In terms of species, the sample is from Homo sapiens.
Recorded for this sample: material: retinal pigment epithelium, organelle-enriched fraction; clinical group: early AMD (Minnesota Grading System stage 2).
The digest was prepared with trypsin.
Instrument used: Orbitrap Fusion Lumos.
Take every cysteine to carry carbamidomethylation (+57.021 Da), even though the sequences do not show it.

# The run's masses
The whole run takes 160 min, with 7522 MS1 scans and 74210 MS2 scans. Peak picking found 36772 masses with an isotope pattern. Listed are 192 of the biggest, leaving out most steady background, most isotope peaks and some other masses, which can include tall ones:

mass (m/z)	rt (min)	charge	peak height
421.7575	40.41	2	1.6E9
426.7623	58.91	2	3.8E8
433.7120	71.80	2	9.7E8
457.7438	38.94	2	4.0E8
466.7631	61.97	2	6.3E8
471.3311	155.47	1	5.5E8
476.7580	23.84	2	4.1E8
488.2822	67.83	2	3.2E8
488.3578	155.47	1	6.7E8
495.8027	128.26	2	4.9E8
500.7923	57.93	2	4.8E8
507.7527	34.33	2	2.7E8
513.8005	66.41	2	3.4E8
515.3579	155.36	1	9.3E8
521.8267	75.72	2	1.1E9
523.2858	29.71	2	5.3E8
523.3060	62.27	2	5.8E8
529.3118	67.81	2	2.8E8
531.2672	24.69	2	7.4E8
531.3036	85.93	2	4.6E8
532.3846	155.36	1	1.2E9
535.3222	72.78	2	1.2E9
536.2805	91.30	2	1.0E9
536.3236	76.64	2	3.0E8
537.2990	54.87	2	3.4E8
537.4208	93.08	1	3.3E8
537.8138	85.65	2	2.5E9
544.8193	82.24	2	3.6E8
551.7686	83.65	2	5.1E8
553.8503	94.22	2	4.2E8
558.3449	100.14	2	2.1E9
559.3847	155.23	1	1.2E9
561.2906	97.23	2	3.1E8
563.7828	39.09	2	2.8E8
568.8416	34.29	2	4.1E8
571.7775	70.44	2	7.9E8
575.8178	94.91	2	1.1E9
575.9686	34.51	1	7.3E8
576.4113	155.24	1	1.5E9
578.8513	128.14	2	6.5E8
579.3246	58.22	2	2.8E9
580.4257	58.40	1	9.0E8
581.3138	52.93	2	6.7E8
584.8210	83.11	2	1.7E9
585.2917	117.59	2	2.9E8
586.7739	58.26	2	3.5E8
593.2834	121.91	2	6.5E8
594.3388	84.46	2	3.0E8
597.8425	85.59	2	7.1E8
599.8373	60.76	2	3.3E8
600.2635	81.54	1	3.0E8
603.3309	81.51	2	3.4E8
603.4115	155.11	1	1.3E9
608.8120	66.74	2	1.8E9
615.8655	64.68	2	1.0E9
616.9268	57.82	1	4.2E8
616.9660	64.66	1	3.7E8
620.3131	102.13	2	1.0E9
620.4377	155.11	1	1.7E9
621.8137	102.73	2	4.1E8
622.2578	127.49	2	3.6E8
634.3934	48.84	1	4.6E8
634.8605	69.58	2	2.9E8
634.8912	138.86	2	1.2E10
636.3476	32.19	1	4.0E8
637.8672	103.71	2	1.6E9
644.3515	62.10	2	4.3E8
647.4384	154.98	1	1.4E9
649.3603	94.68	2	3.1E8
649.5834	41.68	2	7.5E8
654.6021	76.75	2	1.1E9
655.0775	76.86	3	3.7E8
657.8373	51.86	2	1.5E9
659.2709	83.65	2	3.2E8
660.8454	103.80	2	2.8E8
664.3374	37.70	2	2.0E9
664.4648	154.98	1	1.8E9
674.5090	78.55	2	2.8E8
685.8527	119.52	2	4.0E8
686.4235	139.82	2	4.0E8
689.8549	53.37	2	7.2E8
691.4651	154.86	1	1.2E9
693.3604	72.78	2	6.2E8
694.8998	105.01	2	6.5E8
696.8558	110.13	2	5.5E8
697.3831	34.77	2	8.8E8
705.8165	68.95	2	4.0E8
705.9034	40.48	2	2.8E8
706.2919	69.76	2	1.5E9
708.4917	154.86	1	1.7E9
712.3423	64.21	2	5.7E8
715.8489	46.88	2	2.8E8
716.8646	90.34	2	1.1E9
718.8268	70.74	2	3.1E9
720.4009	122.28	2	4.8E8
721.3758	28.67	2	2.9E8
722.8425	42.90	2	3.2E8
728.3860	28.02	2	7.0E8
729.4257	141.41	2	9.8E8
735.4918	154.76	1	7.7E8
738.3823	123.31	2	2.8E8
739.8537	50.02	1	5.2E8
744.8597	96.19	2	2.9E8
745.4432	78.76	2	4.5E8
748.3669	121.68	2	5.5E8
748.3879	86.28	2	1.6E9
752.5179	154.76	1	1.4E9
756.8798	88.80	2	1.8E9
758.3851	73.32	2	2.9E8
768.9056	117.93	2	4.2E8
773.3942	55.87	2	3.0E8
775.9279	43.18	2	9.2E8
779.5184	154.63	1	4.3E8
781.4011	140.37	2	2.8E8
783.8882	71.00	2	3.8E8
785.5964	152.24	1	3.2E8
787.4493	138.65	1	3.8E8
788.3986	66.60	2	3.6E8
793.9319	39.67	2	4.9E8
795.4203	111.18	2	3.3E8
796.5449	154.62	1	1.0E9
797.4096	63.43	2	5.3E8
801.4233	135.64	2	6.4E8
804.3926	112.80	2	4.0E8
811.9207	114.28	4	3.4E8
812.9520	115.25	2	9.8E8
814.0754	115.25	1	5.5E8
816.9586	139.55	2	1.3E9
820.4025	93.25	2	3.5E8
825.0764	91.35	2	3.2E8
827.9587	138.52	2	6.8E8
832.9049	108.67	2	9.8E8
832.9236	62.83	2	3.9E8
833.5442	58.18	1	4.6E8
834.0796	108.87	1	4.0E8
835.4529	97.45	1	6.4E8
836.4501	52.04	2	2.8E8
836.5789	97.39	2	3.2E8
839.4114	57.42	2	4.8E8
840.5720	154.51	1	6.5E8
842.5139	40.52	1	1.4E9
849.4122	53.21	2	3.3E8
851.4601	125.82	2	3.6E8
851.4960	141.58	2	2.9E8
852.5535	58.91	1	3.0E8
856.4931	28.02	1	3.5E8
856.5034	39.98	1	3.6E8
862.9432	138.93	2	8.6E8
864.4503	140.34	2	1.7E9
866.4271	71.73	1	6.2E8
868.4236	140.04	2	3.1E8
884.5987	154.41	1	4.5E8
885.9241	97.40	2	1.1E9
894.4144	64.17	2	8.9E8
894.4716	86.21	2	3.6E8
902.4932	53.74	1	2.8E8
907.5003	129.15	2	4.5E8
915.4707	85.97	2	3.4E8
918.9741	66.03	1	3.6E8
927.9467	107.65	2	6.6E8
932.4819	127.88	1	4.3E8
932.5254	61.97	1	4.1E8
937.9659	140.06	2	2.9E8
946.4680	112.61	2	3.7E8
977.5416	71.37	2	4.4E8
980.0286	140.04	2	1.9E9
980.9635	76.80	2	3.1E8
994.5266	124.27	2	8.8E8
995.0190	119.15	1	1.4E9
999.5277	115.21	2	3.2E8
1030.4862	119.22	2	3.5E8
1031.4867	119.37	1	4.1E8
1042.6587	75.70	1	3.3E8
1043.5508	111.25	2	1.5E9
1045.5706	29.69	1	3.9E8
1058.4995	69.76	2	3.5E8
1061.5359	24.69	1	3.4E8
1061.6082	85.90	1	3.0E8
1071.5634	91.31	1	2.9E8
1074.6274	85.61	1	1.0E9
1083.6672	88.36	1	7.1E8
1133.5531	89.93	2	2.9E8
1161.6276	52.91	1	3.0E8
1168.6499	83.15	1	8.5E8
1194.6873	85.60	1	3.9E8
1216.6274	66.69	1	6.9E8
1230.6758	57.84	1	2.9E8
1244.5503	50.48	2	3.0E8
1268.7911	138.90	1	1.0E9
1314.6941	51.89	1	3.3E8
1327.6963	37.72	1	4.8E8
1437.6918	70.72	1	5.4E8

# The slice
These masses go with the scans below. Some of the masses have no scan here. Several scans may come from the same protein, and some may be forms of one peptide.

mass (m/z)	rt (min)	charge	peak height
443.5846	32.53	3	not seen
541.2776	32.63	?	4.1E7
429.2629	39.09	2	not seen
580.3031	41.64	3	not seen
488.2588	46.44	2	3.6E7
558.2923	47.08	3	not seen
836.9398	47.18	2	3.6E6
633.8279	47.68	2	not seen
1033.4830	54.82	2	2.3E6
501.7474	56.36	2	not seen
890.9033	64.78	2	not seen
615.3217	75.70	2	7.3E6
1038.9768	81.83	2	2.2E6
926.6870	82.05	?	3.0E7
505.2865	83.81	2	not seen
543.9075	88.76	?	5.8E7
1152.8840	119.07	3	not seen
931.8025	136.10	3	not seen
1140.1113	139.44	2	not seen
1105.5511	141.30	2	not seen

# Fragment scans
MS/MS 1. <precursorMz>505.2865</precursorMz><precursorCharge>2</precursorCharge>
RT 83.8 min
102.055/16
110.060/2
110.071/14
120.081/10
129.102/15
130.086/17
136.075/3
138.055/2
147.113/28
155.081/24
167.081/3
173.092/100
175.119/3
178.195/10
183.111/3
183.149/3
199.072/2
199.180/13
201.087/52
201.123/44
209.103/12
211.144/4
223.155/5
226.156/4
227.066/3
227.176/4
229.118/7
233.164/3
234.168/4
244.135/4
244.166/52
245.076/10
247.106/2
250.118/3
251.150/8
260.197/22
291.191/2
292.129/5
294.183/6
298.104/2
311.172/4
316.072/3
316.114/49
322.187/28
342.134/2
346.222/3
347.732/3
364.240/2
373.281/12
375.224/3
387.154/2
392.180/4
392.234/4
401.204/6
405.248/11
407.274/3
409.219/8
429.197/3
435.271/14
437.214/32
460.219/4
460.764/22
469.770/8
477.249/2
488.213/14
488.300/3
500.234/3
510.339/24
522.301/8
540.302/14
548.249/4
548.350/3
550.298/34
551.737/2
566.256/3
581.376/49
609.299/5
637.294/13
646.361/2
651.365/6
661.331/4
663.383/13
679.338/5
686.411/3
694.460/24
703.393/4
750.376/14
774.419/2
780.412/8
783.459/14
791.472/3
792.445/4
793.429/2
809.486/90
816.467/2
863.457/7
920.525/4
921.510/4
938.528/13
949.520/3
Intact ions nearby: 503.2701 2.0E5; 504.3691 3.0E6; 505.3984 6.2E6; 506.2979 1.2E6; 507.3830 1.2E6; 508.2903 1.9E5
Match: AEDIAHILK
Reliability: almost certain, 99%
Assigned peaks:
102.055 → immonium E
110.071 → immonium H
129.102 → y1-H2O
130.086 → y1-NH3
147.113 → y1
173.092 → a2
199.180 → internal IL-CO
201.087 → b2
201.123 → internal DI-CO
209.103 → internal AH
223.155 → internal HI-CO
227.066 → internal ED-H2O
227.176 → internal IL
229.118 → internal DI
245.076 → internal ED
251.150 → internal HI
260.197 → y2
291.191 → y5²⁺
298.104 → b3-H2O
316.114 → b3
322.187 → internal IAH
347.732 → y6²⁺
373.281 → y3
401.204 → a4
405.248 → y7²⁺
429.197 → b4
435.271 → internal IAHI
437.214 → internal DIAH
460.764 → y8-H2O²⁺
469.770 → y8²⁺
500.234 → b5
510.339 → y4
581.376 → y5
609.299 → a6
637.294 → b6
694.460 → y6
750.376 → b7
791.472 → y7-H2O
809.486 → y7
863.457 → b8
920.525 → y8-H2O
921.510 → y8-NH3
938.528 → y8

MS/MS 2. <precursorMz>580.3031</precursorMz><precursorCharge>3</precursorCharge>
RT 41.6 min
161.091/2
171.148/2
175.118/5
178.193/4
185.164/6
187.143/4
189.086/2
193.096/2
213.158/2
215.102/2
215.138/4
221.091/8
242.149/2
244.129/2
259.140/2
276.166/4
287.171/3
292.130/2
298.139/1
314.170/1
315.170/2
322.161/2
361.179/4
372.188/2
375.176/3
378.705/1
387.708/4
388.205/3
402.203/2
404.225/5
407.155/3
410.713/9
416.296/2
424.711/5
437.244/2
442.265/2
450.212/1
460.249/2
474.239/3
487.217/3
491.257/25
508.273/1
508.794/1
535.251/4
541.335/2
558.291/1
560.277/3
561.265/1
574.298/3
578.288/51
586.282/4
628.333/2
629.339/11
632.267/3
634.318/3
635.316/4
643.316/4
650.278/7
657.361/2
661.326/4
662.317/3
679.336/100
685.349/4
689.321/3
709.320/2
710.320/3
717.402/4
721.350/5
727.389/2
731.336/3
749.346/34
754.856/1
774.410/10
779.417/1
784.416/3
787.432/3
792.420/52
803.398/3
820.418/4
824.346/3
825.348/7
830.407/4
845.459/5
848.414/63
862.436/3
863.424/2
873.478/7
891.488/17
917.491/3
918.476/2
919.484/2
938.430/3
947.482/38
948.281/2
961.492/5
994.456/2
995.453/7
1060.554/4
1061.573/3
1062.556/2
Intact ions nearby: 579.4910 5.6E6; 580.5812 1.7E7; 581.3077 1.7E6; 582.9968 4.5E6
Match: YGADKDVVVLTSSQTR
Reliability: almost certain, 99%
Assigned peaks:
161.091 → internal TS-CO
175.118 → y1
185.164 → internal VL-CO
187.143 → internal LT-CO
189.086 → internal TS
193.096 → a2
213.158 → internal VL
215.102 → internal DV
215.138 → internal LT
221.091 → b2
244.129 → internal DK
259.140 → y2-NH3
276.166 → y2
292.130 → b3
314.170 → internal DVV
372.188 → internal GADK
375.176 → b7²⁺
387.708 → y7-H2O²⁺
404.225 → y3
407.155 → b4
424.711 → b8²⁺
437.244 → y8-H2O²⁺
442.265 → internal KDVV
491.257 → y4
535.251 → b5
560.277 → y5-H2O
561.265 → y5-NH3
574.298 → p-H2O³⁺
578.288 → y5
632.267 → b6-H2O
650.278 → b6
661.326 → y6-H2O
679.336 → y6
721.350 → a7
731.336 → b7-H2O
749.346 → b7
774.410 → y7-H2O
779.417 → y15-H2O²⁺
792.420 → y7
820.418 → a8
830.407 → b8-H2O
848.414 → b8
873.478 → y8-H2O
891.488 → y8
919.484 → a9
947.482 → b9

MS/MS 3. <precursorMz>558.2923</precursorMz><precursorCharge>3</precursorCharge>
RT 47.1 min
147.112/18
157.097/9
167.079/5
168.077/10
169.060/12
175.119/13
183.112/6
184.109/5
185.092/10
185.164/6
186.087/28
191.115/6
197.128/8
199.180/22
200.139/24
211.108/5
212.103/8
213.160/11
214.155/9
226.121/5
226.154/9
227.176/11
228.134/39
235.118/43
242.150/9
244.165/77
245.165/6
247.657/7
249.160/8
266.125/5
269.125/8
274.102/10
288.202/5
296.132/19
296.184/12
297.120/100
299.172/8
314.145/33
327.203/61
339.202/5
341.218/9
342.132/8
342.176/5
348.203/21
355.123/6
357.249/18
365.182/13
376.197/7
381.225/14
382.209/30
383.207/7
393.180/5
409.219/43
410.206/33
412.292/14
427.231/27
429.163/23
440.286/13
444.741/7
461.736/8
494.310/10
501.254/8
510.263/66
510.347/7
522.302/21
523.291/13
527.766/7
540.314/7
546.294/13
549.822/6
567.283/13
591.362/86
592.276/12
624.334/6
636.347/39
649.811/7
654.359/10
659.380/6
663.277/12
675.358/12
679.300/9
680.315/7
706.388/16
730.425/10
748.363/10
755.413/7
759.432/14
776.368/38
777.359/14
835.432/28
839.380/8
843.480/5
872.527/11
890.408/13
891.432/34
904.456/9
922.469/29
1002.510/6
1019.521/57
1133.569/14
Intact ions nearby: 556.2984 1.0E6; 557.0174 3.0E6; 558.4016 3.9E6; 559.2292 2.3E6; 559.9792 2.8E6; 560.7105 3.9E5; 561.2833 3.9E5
Match: QGQIINPSEDPHLPK
Reliability: almost certain, 99%
Assigned peaks:
147.112 → y1
157.097 → internal PS-CO
168.077 → b2-H2O
169.060 → b2-NH3
184.109 → internal NP-CO
185.092 → internal PS
186.087 → b2
199.180 → internal II-CO
200.139 → internal IN-CO
212.103 → internal NP
214.155 → internal QI-CO
226.154 → y2-H2O
227.176 → internal II
228.134 → internal IN
235.118 → internal PH
242.150 → internal QI
244.165 → y2
247.657 → y4²⁺
296.132 → b3-H2O
296.184 → y5²⁺
297.120 → b3-NH3
299.172 → internal GQI
314.145 → b3
341.218 → internal IIN
342.132 → internal EDP
348.203 → internal PHL
357.249 → y3
409.219 → b4-H2O
410.206 → b4-NH3
427.231 → b4
429.163 → internal PSED
461.736 → y8²⁺
494.310 → y4
501.254 → y9-H2O²⁺
510.263 → y9²⁺
522.302 → b5-H2O
523.291 → b5-NH3
540.314 → b5
567.283 → y10²⁺
591.362 → y5
636.347 → b6-H2O
649.811 → b12-H2O²⁺
654.359 → b6
663.277 → internal PSEDPH
706.388 → y6
835.432 → y7
904.456 → y8-H2O
922.469 → y8
1019.521 → y9
1133.569 → y10

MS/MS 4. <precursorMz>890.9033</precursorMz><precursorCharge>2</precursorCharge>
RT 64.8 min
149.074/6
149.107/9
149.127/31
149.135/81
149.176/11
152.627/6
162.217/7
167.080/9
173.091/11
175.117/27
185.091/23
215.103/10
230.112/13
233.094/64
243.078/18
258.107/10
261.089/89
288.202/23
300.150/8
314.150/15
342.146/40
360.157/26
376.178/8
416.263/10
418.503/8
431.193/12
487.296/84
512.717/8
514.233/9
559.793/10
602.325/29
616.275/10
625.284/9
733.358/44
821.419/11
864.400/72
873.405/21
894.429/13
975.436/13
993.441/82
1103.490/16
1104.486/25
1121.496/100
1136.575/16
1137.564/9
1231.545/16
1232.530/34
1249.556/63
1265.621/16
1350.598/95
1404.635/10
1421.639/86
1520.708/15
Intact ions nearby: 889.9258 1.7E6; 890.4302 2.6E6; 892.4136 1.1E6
Match: EMVATQQEMMDAQLR
Reliability: almost certain, 99%
Assigned peaks:
173.091 → internal AT
175.117 → y1
230.112 → internal TQ
233.094 → a2
243.078 → b2-H2O
258.107 → internal QE
261.089 → b2
288.202 → y2
342.146 → b3-H2O
360.157 → b3
416.263 → y3
431.193 → b4
487.296 → y4
514.233 → b5-H2O
602.325 → y5
616.275 → y10-H2O²⁺
625.284 → y10²⁺
733.358 → y6
864.400 → y7
975.436 → y8-H2O
993.441 → y8
1103.490 → y9-H2O
1104.486 → y9-NH3
1121.496 → y9
1231.545 → y10-H2O
1232.530 → y10-NH3
1249.556 → y10
1350.598 → y11
1421.639 → y12
1520.708 → y13

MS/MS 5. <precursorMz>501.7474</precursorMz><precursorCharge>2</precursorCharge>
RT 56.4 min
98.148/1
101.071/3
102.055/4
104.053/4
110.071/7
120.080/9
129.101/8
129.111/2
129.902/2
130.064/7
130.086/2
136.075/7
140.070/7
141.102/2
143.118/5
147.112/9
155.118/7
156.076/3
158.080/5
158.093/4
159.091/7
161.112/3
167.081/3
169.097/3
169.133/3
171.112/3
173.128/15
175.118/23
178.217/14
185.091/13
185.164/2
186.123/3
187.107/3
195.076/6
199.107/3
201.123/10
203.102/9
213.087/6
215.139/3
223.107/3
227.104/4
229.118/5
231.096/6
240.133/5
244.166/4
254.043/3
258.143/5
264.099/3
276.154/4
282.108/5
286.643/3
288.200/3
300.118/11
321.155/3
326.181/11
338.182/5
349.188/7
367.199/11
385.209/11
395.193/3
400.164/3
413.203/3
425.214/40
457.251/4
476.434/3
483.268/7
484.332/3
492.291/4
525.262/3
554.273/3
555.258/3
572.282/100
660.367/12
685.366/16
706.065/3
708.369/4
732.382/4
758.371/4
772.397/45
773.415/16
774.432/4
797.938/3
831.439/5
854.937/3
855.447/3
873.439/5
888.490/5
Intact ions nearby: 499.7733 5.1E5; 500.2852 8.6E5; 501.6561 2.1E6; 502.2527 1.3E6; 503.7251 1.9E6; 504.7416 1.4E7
Match: ETSIFSYR
Reliability: almost certain, 99%
Assigned peaks:
102.055 → a1
120.080 → immonium F
136.075 → immonium Y
158.093 → y1-NH3
173.128 → internal SI-CO
175.118 → y1
201.123 → internal SI
203.102 → a2
213.087 → b2-H2O
231.096 → b2
286.643 → y4²⁺
300.118 → b3-H2O
321.155 → y2-NH3
338.182 → y2
413.203 → b4-H2O
425.214 → y3
554.273 → y4-H2O
555.258 → y4-NH3
572.282 → y4
685.366 → y5
772.397 → y6
873.439 → y7

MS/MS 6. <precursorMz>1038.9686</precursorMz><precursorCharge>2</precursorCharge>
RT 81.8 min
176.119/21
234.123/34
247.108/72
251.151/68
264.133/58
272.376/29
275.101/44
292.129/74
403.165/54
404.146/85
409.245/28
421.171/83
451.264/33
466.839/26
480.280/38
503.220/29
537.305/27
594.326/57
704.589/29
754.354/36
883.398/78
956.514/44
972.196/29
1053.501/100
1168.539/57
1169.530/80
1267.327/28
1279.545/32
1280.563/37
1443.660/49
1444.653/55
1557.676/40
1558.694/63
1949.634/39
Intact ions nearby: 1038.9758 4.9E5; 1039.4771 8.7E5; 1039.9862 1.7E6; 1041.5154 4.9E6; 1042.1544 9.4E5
Match: QYEVNFQDGIDCGGAYIK
Reliability: highly likely, 90%
Assigned peaks:
264.133 → a2
275.101 → b2-NH3
292.129 → b2
403.165 → b3-H2O
404.146 → b3-NH3
421.171 → b3
503.220 → b4-NH3
883.398 → y8
1053.501 → y10
1168.539 → y11
1443.660 → y13
1444.653 → y13 iso1

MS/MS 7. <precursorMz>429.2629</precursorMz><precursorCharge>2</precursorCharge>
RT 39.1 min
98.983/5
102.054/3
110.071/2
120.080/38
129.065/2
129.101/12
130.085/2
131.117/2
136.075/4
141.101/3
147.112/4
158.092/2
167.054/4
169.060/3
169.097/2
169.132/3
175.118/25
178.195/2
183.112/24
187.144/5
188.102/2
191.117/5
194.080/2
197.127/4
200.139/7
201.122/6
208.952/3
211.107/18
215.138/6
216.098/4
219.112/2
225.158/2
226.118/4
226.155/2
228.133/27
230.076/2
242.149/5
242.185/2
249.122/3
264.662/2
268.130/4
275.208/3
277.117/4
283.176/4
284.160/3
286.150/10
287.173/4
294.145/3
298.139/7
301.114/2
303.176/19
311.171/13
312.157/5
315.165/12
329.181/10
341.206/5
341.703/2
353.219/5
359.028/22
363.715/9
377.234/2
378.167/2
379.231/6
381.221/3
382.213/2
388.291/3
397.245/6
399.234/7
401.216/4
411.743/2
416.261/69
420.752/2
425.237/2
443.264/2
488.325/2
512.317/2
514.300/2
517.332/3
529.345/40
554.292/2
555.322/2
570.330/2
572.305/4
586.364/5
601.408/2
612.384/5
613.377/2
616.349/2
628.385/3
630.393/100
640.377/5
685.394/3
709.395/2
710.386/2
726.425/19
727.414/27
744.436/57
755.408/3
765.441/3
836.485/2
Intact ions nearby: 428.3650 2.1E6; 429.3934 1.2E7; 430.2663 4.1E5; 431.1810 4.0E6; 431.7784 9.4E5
Match: LNTLLQR
Reliability: highly likely, 85%
Could also be: LNTLIQR [less likely, 15%]
Assigned peaks for the first candidate:
158.092 → y1-NH3
175.118 → y1
187.144 → internal TL-CO
188.102 → internal NT-CO
197.127 → internal TL-H2O
200.139 → a2
211.107 → b2-NH3
215.138 → internal TL
216.098 → internal NT
228.133 → b2
242.149 → internal LQ
286.150 → y2-NH3
303.176 → y2
311.171 → b3-H2O
312.157 → b3-NH3
329.181 → b3
363.715 → y6-H2O²⁺
399.234 → y3-NH3
416.261 → y3
420.752 → p-NH3²⁺
425.237 → b4-NH3
512.317 → y4-NH3
529.345 → y4
612.384 → y5-H2O
630.393 → y5
726.425 → y6-H2O
727.414 → y6-NH3
744.436 → y6

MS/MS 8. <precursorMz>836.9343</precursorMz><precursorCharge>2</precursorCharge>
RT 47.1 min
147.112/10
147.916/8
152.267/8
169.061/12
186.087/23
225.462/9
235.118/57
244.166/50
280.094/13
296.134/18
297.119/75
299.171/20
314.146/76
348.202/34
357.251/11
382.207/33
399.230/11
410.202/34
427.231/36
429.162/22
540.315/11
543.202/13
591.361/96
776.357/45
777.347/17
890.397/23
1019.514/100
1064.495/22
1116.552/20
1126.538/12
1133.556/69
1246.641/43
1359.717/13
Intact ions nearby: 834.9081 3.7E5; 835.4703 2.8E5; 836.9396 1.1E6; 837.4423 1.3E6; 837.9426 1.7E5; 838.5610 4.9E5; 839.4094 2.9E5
Same neutral mass as scan 3, in a different charge state and at about the same time. Shared peaks include that scan's b4, b5, y1, y2, y3, y5, y9 and y10.
Match: QGQIINPSEDPHLPK
Reliability: almost certain, 99%
Assigned peaks:
147.112 → y1
169.061 → b2-NH3
186.087 → b2
235.118 → internal PH
244.166 → y2
296.134 → b3-H2O
297.119 → b3-NH3
299.171 → internal GQI
314.146 → b3
348.202 → internal PHL
357.251 → y3
410.202 → b4-NH3
427.231 → b4
429.162 → internal PSED
540.315 → b5
591.361 → y5
1019.514 → y9
1064.495 → b10-H2O
1133.556 → y10
1246.641 → y11
1359.717 → y12

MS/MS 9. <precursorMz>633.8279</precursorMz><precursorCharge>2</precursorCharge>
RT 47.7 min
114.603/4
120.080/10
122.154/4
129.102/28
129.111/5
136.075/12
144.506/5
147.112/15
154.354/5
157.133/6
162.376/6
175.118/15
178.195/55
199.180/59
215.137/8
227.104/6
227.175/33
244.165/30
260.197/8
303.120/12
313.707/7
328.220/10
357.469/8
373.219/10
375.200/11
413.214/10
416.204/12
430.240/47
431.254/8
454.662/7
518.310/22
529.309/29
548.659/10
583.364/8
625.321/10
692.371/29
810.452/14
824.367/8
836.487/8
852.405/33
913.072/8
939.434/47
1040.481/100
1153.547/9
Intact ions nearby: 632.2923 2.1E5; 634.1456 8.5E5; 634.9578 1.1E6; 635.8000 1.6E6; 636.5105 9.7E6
Match: LLTSCYVGPTR
Reliability: almost certain, 99%
Assigned peaks:
136.075 → immonium Y
175.118 → y1
199.180 → a2
215.137 → internal LT
227.175 → b2
328.220 → b3
373.219 → y3
413.214 → y4-NH3
430.240 → y4
529.309 → y5
625.321 → p-NH3²⁺
692.371 → y6
852.405 → y7
939.434 → y8
1040.481 → y9

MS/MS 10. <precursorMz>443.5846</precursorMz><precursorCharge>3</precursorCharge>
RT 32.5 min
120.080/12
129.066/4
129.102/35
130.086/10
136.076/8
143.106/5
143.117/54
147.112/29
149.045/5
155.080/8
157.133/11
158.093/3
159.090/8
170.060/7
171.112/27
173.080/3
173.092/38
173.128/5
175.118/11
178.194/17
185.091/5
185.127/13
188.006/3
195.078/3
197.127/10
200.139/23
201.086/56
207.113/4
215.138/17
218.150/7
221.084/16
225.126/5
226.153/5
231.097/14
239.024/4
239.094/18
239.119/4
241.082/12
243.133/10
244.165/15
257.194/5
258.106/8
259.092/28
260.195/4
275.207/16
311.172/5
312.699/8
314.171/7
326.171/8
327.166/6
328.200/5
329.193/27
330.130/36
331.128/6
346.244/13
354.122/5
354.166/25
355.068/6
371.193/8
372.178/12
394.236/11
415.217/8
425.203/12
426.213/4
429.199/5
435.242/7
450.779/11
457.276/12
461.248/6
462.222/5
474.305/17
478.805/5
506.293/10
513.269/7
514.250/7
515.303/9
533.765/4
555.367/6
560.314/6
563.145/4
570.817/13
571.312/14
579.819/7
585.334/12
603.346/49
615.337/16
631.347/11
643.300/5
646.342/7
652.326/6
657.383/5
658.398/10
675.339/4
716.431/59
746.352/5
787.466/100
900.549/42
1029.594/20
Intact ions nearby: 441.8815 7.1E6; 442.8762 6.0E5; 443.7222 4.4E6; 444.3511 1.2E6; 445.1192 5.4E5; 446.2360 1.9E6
Match: VAEELALEQAKK
Reliability: almost certain, 99%
Assigned peaks:
129.102 → y1-H2O
130.086 → y1-NH3
143.117 → a2
147.112 → y1
157.133 → internal LA-CO
171.112 → b2
173.092 → internal AE-CO
185.127 → internal LA
200.139 → internal AK
201.086 → internal AE
215.138 → internal EL-CO
231.097 → internal EE-CO
241.082 → internal EE-H2O
243.133 → internal EL
257.194 → y2-H2O
258.106 → internal EQ
259.092 → internal EE
275.207 → y2
314.171 → internal ELA
328.200 → internal QAK
330.130 → internal AEE
346.244 → y3
354.166 → internal EEL-H2O
371.193 → internal LEQ
372.178 → internal EEL
394.236 → y7²⁺
429.199 → b4
450.779 → y8²⁺
457.276 → y4-NH3
474.305 → y4
506.293 → y9-H2O²⁺
515.303 → y9²⁺
570.817 → y10-H2O²⁺
571.312 → y10-NH3²⁺
579.819 → y10²⁺
585.334 → y5-H2O
603.346 → y5
615.337 → y11²⁺
716.431 → y6
787.466 → y7
900.549 → y8
1029.594 → y9

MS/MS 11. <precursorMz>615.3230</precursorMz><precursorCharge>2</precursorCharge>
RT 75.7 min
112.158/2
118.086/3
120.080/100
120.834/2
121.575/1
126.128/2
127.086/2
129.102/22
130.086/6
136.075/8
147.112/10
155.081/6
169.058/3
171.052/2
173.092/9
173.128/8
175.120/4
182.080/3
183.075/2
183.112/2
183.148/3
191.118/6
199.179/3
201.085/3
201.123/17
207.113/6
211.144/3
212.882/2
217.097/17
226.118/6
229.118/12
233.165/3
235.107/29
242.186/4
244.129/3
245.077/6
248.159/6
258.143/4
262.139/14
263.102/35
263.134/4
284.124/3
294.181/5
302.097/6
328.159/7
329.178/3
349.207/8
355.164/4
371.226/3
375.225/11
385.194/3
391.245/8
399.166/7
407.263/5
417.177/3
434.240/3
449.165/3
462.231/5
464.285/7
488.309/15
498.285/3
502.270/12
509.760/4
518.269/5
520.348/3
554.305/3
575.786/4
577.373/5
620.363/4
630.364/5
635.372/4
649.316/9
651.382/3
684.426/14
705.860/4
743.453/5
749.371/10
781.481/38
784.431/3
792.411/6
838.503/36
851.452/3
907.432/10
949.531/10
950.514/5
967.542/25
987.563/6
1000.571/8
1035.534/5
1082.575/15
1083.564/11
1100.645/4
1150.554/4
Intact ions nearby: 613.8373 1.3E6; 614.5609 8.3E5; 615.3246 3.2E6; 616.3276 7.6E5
Match: FDEGPPVLLDK
Reliability: almost certain, 99%
Assigned peaks:
120.080 → immonium F
127.086 → internal GP-CO
129.102 → y1-H2O
130.086 → y1-NH3
147.112 → y1
155.081 → internal GP
201.123 → internal LD-CO
229.118 → internal LD
235.107 → a2
244.129 → y2-H2O
245.077 → internal DE
262.139 → y2
263.102 → b2
284.124 → internal EGP
294.181 → internal PPV
302.097 → internal DEG
375.225 → y3
391.245 → y7²⁺
407.263 → internal PPVL
449.165 → b4
488.309 → y4
520.348 → internal PPVLL
635.372 → internal PPVLLD
684.426 → y6
781.481 → y7
838.503 → y8
949.531 → y9-H2O
967.542 → y9
1082.575 → y10

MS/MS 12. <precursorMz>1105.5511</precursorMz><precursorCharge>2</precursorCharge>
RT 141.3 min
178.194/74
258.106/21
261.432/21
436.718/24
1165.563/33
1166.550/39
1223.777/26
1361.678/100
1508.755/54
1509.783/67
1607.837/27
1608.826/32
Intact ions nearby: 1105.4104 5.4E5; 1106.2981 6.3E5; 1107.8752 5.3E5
Match: TMEQIVFPVPNICEYLTR
Reliability: about even, 60%
Assigned peaks:
258.106 → internal EQ
1165.563 → y9
1361.678 → y11
1508.755 → y12
1607.837 → y13

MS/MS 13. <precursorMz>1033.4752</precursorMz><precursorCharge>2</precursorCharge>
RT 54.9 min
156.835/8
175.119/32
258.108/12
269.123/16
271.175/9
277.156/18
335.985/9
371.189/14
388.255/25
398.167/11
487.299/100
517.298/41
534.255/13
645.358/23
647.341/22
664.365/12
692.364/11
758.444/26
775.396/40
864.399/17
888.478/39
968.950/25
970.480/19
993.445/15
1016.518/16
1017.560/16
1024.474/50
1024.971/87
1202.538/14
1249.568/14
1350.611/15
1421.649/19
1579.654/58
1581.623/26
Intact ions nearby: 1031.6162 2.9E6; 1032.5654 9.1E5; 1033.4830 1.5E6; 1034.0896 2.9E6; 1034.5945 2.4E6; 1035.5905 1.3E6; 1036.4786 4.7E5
Relative to scan 4, this peptide measures about 285.14 Da heavier. Shared peaks include that scan's y1, y4, y7, y8, y10, y11 and y12.
Match: EREMVATQQEMMDAQLR
Reliability: almost certain, 99%
Assigned peaks:
175.119 → y1
258.108 → internal QE
269.123 → b2-NH3
271.175 → y2-NH3
398.167 → b3-NH3
487.299 → y4
864.399 → y7
968.950 → y16²⁺
993.445 → y8
1024.474 → p-H2O²⁺
1024.971 → p-NH3²⁺
1202.538 → b10
1249.568 → y10
1350.611 → y11
1421.649 → y12
1579.654 → b13

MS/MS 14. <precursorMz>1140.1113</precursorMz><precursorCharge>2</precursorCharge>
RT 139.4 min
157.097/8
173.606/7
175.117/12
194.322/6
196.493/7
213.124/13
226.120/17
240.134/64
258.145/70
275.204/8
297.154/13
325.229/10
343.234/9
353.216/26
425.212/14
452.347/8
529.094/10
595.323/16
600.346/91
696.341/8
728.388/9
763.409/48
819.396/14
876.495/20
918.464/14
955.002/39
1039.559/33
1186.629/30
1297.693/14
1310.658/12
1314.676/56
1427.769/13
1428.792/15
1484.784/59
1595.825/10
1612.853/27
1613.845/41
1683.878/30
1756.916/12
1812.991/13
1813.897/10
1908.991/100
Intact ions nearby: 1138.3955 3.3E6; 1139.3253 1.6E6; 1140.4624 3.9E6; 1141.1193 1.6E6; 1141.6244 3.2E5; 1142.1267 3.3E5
Match: GVTLPGAAQGIQFYLYPNLTR
Reliability: almost certain, 99%
Assigned peaks:
157.097 → b2
175.117 → y1
226.120 → internal PGA
240.134 → b3-H2O
258.145 → b3
297.154 → internal PGAA
353.216 → b4-H2O
425.212 → internal PGAAQ
600.346 → y5
763.409 → y6
876.495 → y7
955.002 → y17²⁺
1039.559 → y8
1186.629 → y9
1314.676 → y10
1427.769 → y11
1484.784 → y12
1595.825 → y13-NH3
1612.853 → y13
1613.845 → y13 iso1
1683.878 → y14
1908.991 → y17

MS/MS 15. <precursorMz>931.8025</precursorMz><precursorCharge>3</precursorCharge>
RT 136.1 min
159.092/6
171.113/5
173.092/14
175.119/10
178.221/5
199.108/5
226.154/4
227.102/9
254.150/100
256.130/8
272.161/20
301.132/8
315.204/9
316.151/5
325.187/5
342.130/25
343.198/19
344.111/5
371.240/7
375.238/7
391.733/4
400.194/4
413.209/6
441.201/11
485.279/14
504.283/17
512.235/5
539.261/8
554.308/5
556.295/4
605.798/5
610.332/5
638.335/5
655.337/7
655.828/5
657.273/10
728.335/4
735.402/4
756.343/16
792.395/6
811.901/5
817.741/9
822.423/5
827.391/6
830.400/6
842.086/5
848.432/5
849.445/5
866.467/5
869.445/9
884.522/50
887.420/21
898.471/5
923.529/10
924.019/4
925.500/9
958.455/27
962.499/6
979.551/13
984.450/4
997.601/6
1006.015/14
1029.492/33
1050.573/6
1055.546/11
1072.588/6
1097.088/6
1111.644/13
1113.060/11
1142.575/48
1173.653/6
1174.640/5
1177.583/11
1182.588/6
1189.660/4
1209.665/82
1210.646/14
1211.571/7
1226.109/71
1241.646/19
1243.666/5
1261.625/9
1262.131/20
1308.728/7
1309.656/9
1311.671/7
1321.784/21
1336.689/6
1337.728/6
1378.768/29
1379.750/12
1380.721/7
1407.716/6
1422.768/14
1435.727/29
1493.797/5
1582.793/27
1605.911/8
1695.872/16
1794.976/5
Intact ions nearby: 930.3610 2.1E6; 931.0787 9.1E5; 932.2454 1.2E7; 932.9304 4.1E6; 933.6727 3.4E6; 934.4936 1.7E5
Match: ATVAPEDVSEVIFGHVLAAGCGQNPVR
Reliability: almost certain, 99%
Assigned peaks:
171.113 → internal VA
173.092 → b2
175.119 → y1
199.108 → internal PE-CO
227.102 → internal PE
254.150 → b3-H2O
272.161 → b3
315.204 → a4
316.151 → internal VSE
325.187 → b4-H2O
342.130 → internal PED
343.198 → b4
371.240 → y3
441.201 → internal PEDV
485.279 → y4
657.273 → internal PEDVSE
830.400 → y7
887.420 → y8
958.455 → y9
962.499 → y18²⁺
1006.015 → y19²⁺
1029.492 → y10
1055.546 → y20²⁺
1113.060 → y21²⁺
1142.575 → y11
1177.583 → y22²⁺
1226.109 → y23²⁺
1241.646 → y12
1261.625 → y24²⁺
1262.131 → y24²⁺ iso1
1435.727 → y14
1582.793 → y15
1695.872 → y16
Likely also present: KEGGLGPLNIPLLADVTR, 2+, precursor 932.04. Ions: y3 375.238, y8 884.522, y9 997.601, y10 1111.644, y12 1321.784

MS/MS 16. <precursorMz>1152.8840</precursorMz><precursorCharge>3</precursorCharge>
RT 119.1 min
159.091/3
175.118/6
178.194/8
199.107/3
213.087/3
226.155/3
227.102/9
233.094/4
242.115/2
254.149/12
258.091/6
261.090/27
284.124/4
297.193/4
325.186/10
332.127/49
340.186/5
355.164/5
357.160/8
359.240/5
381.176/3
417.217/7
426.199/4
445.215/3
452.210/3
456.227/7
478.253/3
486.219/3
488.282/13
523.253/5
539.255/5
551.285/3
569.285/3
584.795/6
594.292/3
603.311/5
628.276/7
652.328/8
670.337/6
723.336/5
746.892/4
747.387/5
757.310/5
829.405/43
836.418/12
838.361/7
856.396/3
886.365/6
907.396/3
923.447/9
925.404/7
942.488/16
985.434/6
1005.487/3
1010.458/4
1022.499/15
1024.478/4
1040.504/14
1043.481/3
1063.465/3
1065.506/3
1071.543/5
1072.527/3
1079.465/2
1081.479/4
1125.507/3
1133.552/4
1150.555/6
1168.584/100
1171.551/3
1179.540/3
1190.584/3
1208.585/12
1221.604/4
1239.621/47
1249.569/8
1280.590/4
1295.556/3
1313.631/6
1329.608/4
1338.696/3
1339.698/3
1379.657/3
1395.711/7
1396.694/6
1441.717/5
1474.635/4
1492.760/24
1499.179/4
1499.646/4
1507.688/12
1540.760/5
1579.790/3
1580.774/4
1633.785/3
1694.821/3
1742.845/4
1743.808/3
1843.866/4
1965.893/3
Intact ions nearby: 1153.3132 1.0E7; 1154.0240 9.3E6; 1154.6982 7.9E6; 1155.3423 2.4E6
Match: AIGPTETPSWPAPDAAAEDSPGVAPELPEDEAIR
Reliability: almost certain, 99%
Assigned peaks:
159.091 → immonium W
175.118 → y1
199.107 → internal PT
213.087 → internal PD
227.102 → internal PE
242.115 → internal SPG
254.149 → internal PGV
284.124 → internal APD
325.186 → internal PGVA
340.186 → internal PEL
355.164 → internal APDA
359.240 → y3
381.176 → internal PAPD
426.199 → internal PDAAA
452.210 → internal PAPDA
488.282 → y4
523.253 → internal PAPDAA
551.285 → b6-H2O
584.795 → y10²⁺
603.311 → y5
652.328 → b7-H2O
670.337 → b7
746.892 → y14²⁺
747.387 → y14²⁺ iso1
829.405 → y7
836.418 → b9-H2O
942.488 → y8
1022.499 → b10-H2O
1040.504 → b10
1168.584 → y10
1190.584 → b12-H2O
1208.585 → b12
1221.604 → y11-H2O
1239.621 → y11
1338.696 → y12
1339.698 → y12 iso1
1395.711 → y13
1492.760 → y14
1579.790 → y15
1633.785 → b17
1694.821 → y16

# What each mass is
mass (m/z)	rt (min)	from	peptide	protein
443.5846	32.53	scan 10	VAEELALEQAKK	CHCHD3
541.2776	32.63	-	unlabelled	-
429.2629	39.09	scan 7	LNTLLQR	HNRNPU (or a close relative)
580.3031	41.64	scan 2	YGADKDVVVLTSSQTR	RBP3
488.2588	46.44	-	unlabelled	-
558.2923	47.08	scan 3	QGQIINPSEDPHLPK	BCKDHA
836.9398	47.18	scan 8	QGQIINPSEDPHLPK	BCKDHA
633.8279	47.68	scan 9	LLTSCYVGPTR	WDR81
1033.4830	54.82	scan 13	EREMVATQQEMMDAQLR	NDUFB7
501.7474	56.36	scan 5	ETSIFSYR	MET
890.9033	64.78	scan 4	EMVATQQEMMDAQLR	NDUFB7
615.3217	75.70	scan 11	FDEGPPVLLDK	RBP3
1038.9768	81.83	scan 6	QYEVNFQDGIDCGGAYIK	CLGN
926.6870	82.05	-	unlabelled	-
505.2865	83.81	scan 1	AEDIAHILK	RBP3
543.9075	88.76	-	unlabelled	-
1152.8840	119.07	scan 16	AIGPTETPSWPAPDAAAEDSPGVAPELPEDEAIR	RBP3
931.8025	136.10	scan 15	ATVAPEDVSEVIFGHVLAAGCGQNPVR	ACAT2
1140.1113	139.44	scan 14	GVTLPGAAQGIQFYLYPNLTR	SLC6A13
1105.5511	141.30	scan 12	TMEQIVFPVPNICEYLTR (uncertain)	ITPR2, if the peptide is right

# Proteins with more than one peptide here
- Scans 1, 2, 11 and 16: 4 peptides of Retinol-binding protein 3 (RBP3, P10745). These scans cover residues 221-236, 239-247, 389-422 and 1100-1110 of its 1247 residues.
- Scans 4 and 13: 2 peptides of NADH dehydrogenase [ubiquinone] 1 beta subcomplex subunit 7 (NDUFB7, P17568). These scans cover residues 36-52 of its 137 residues.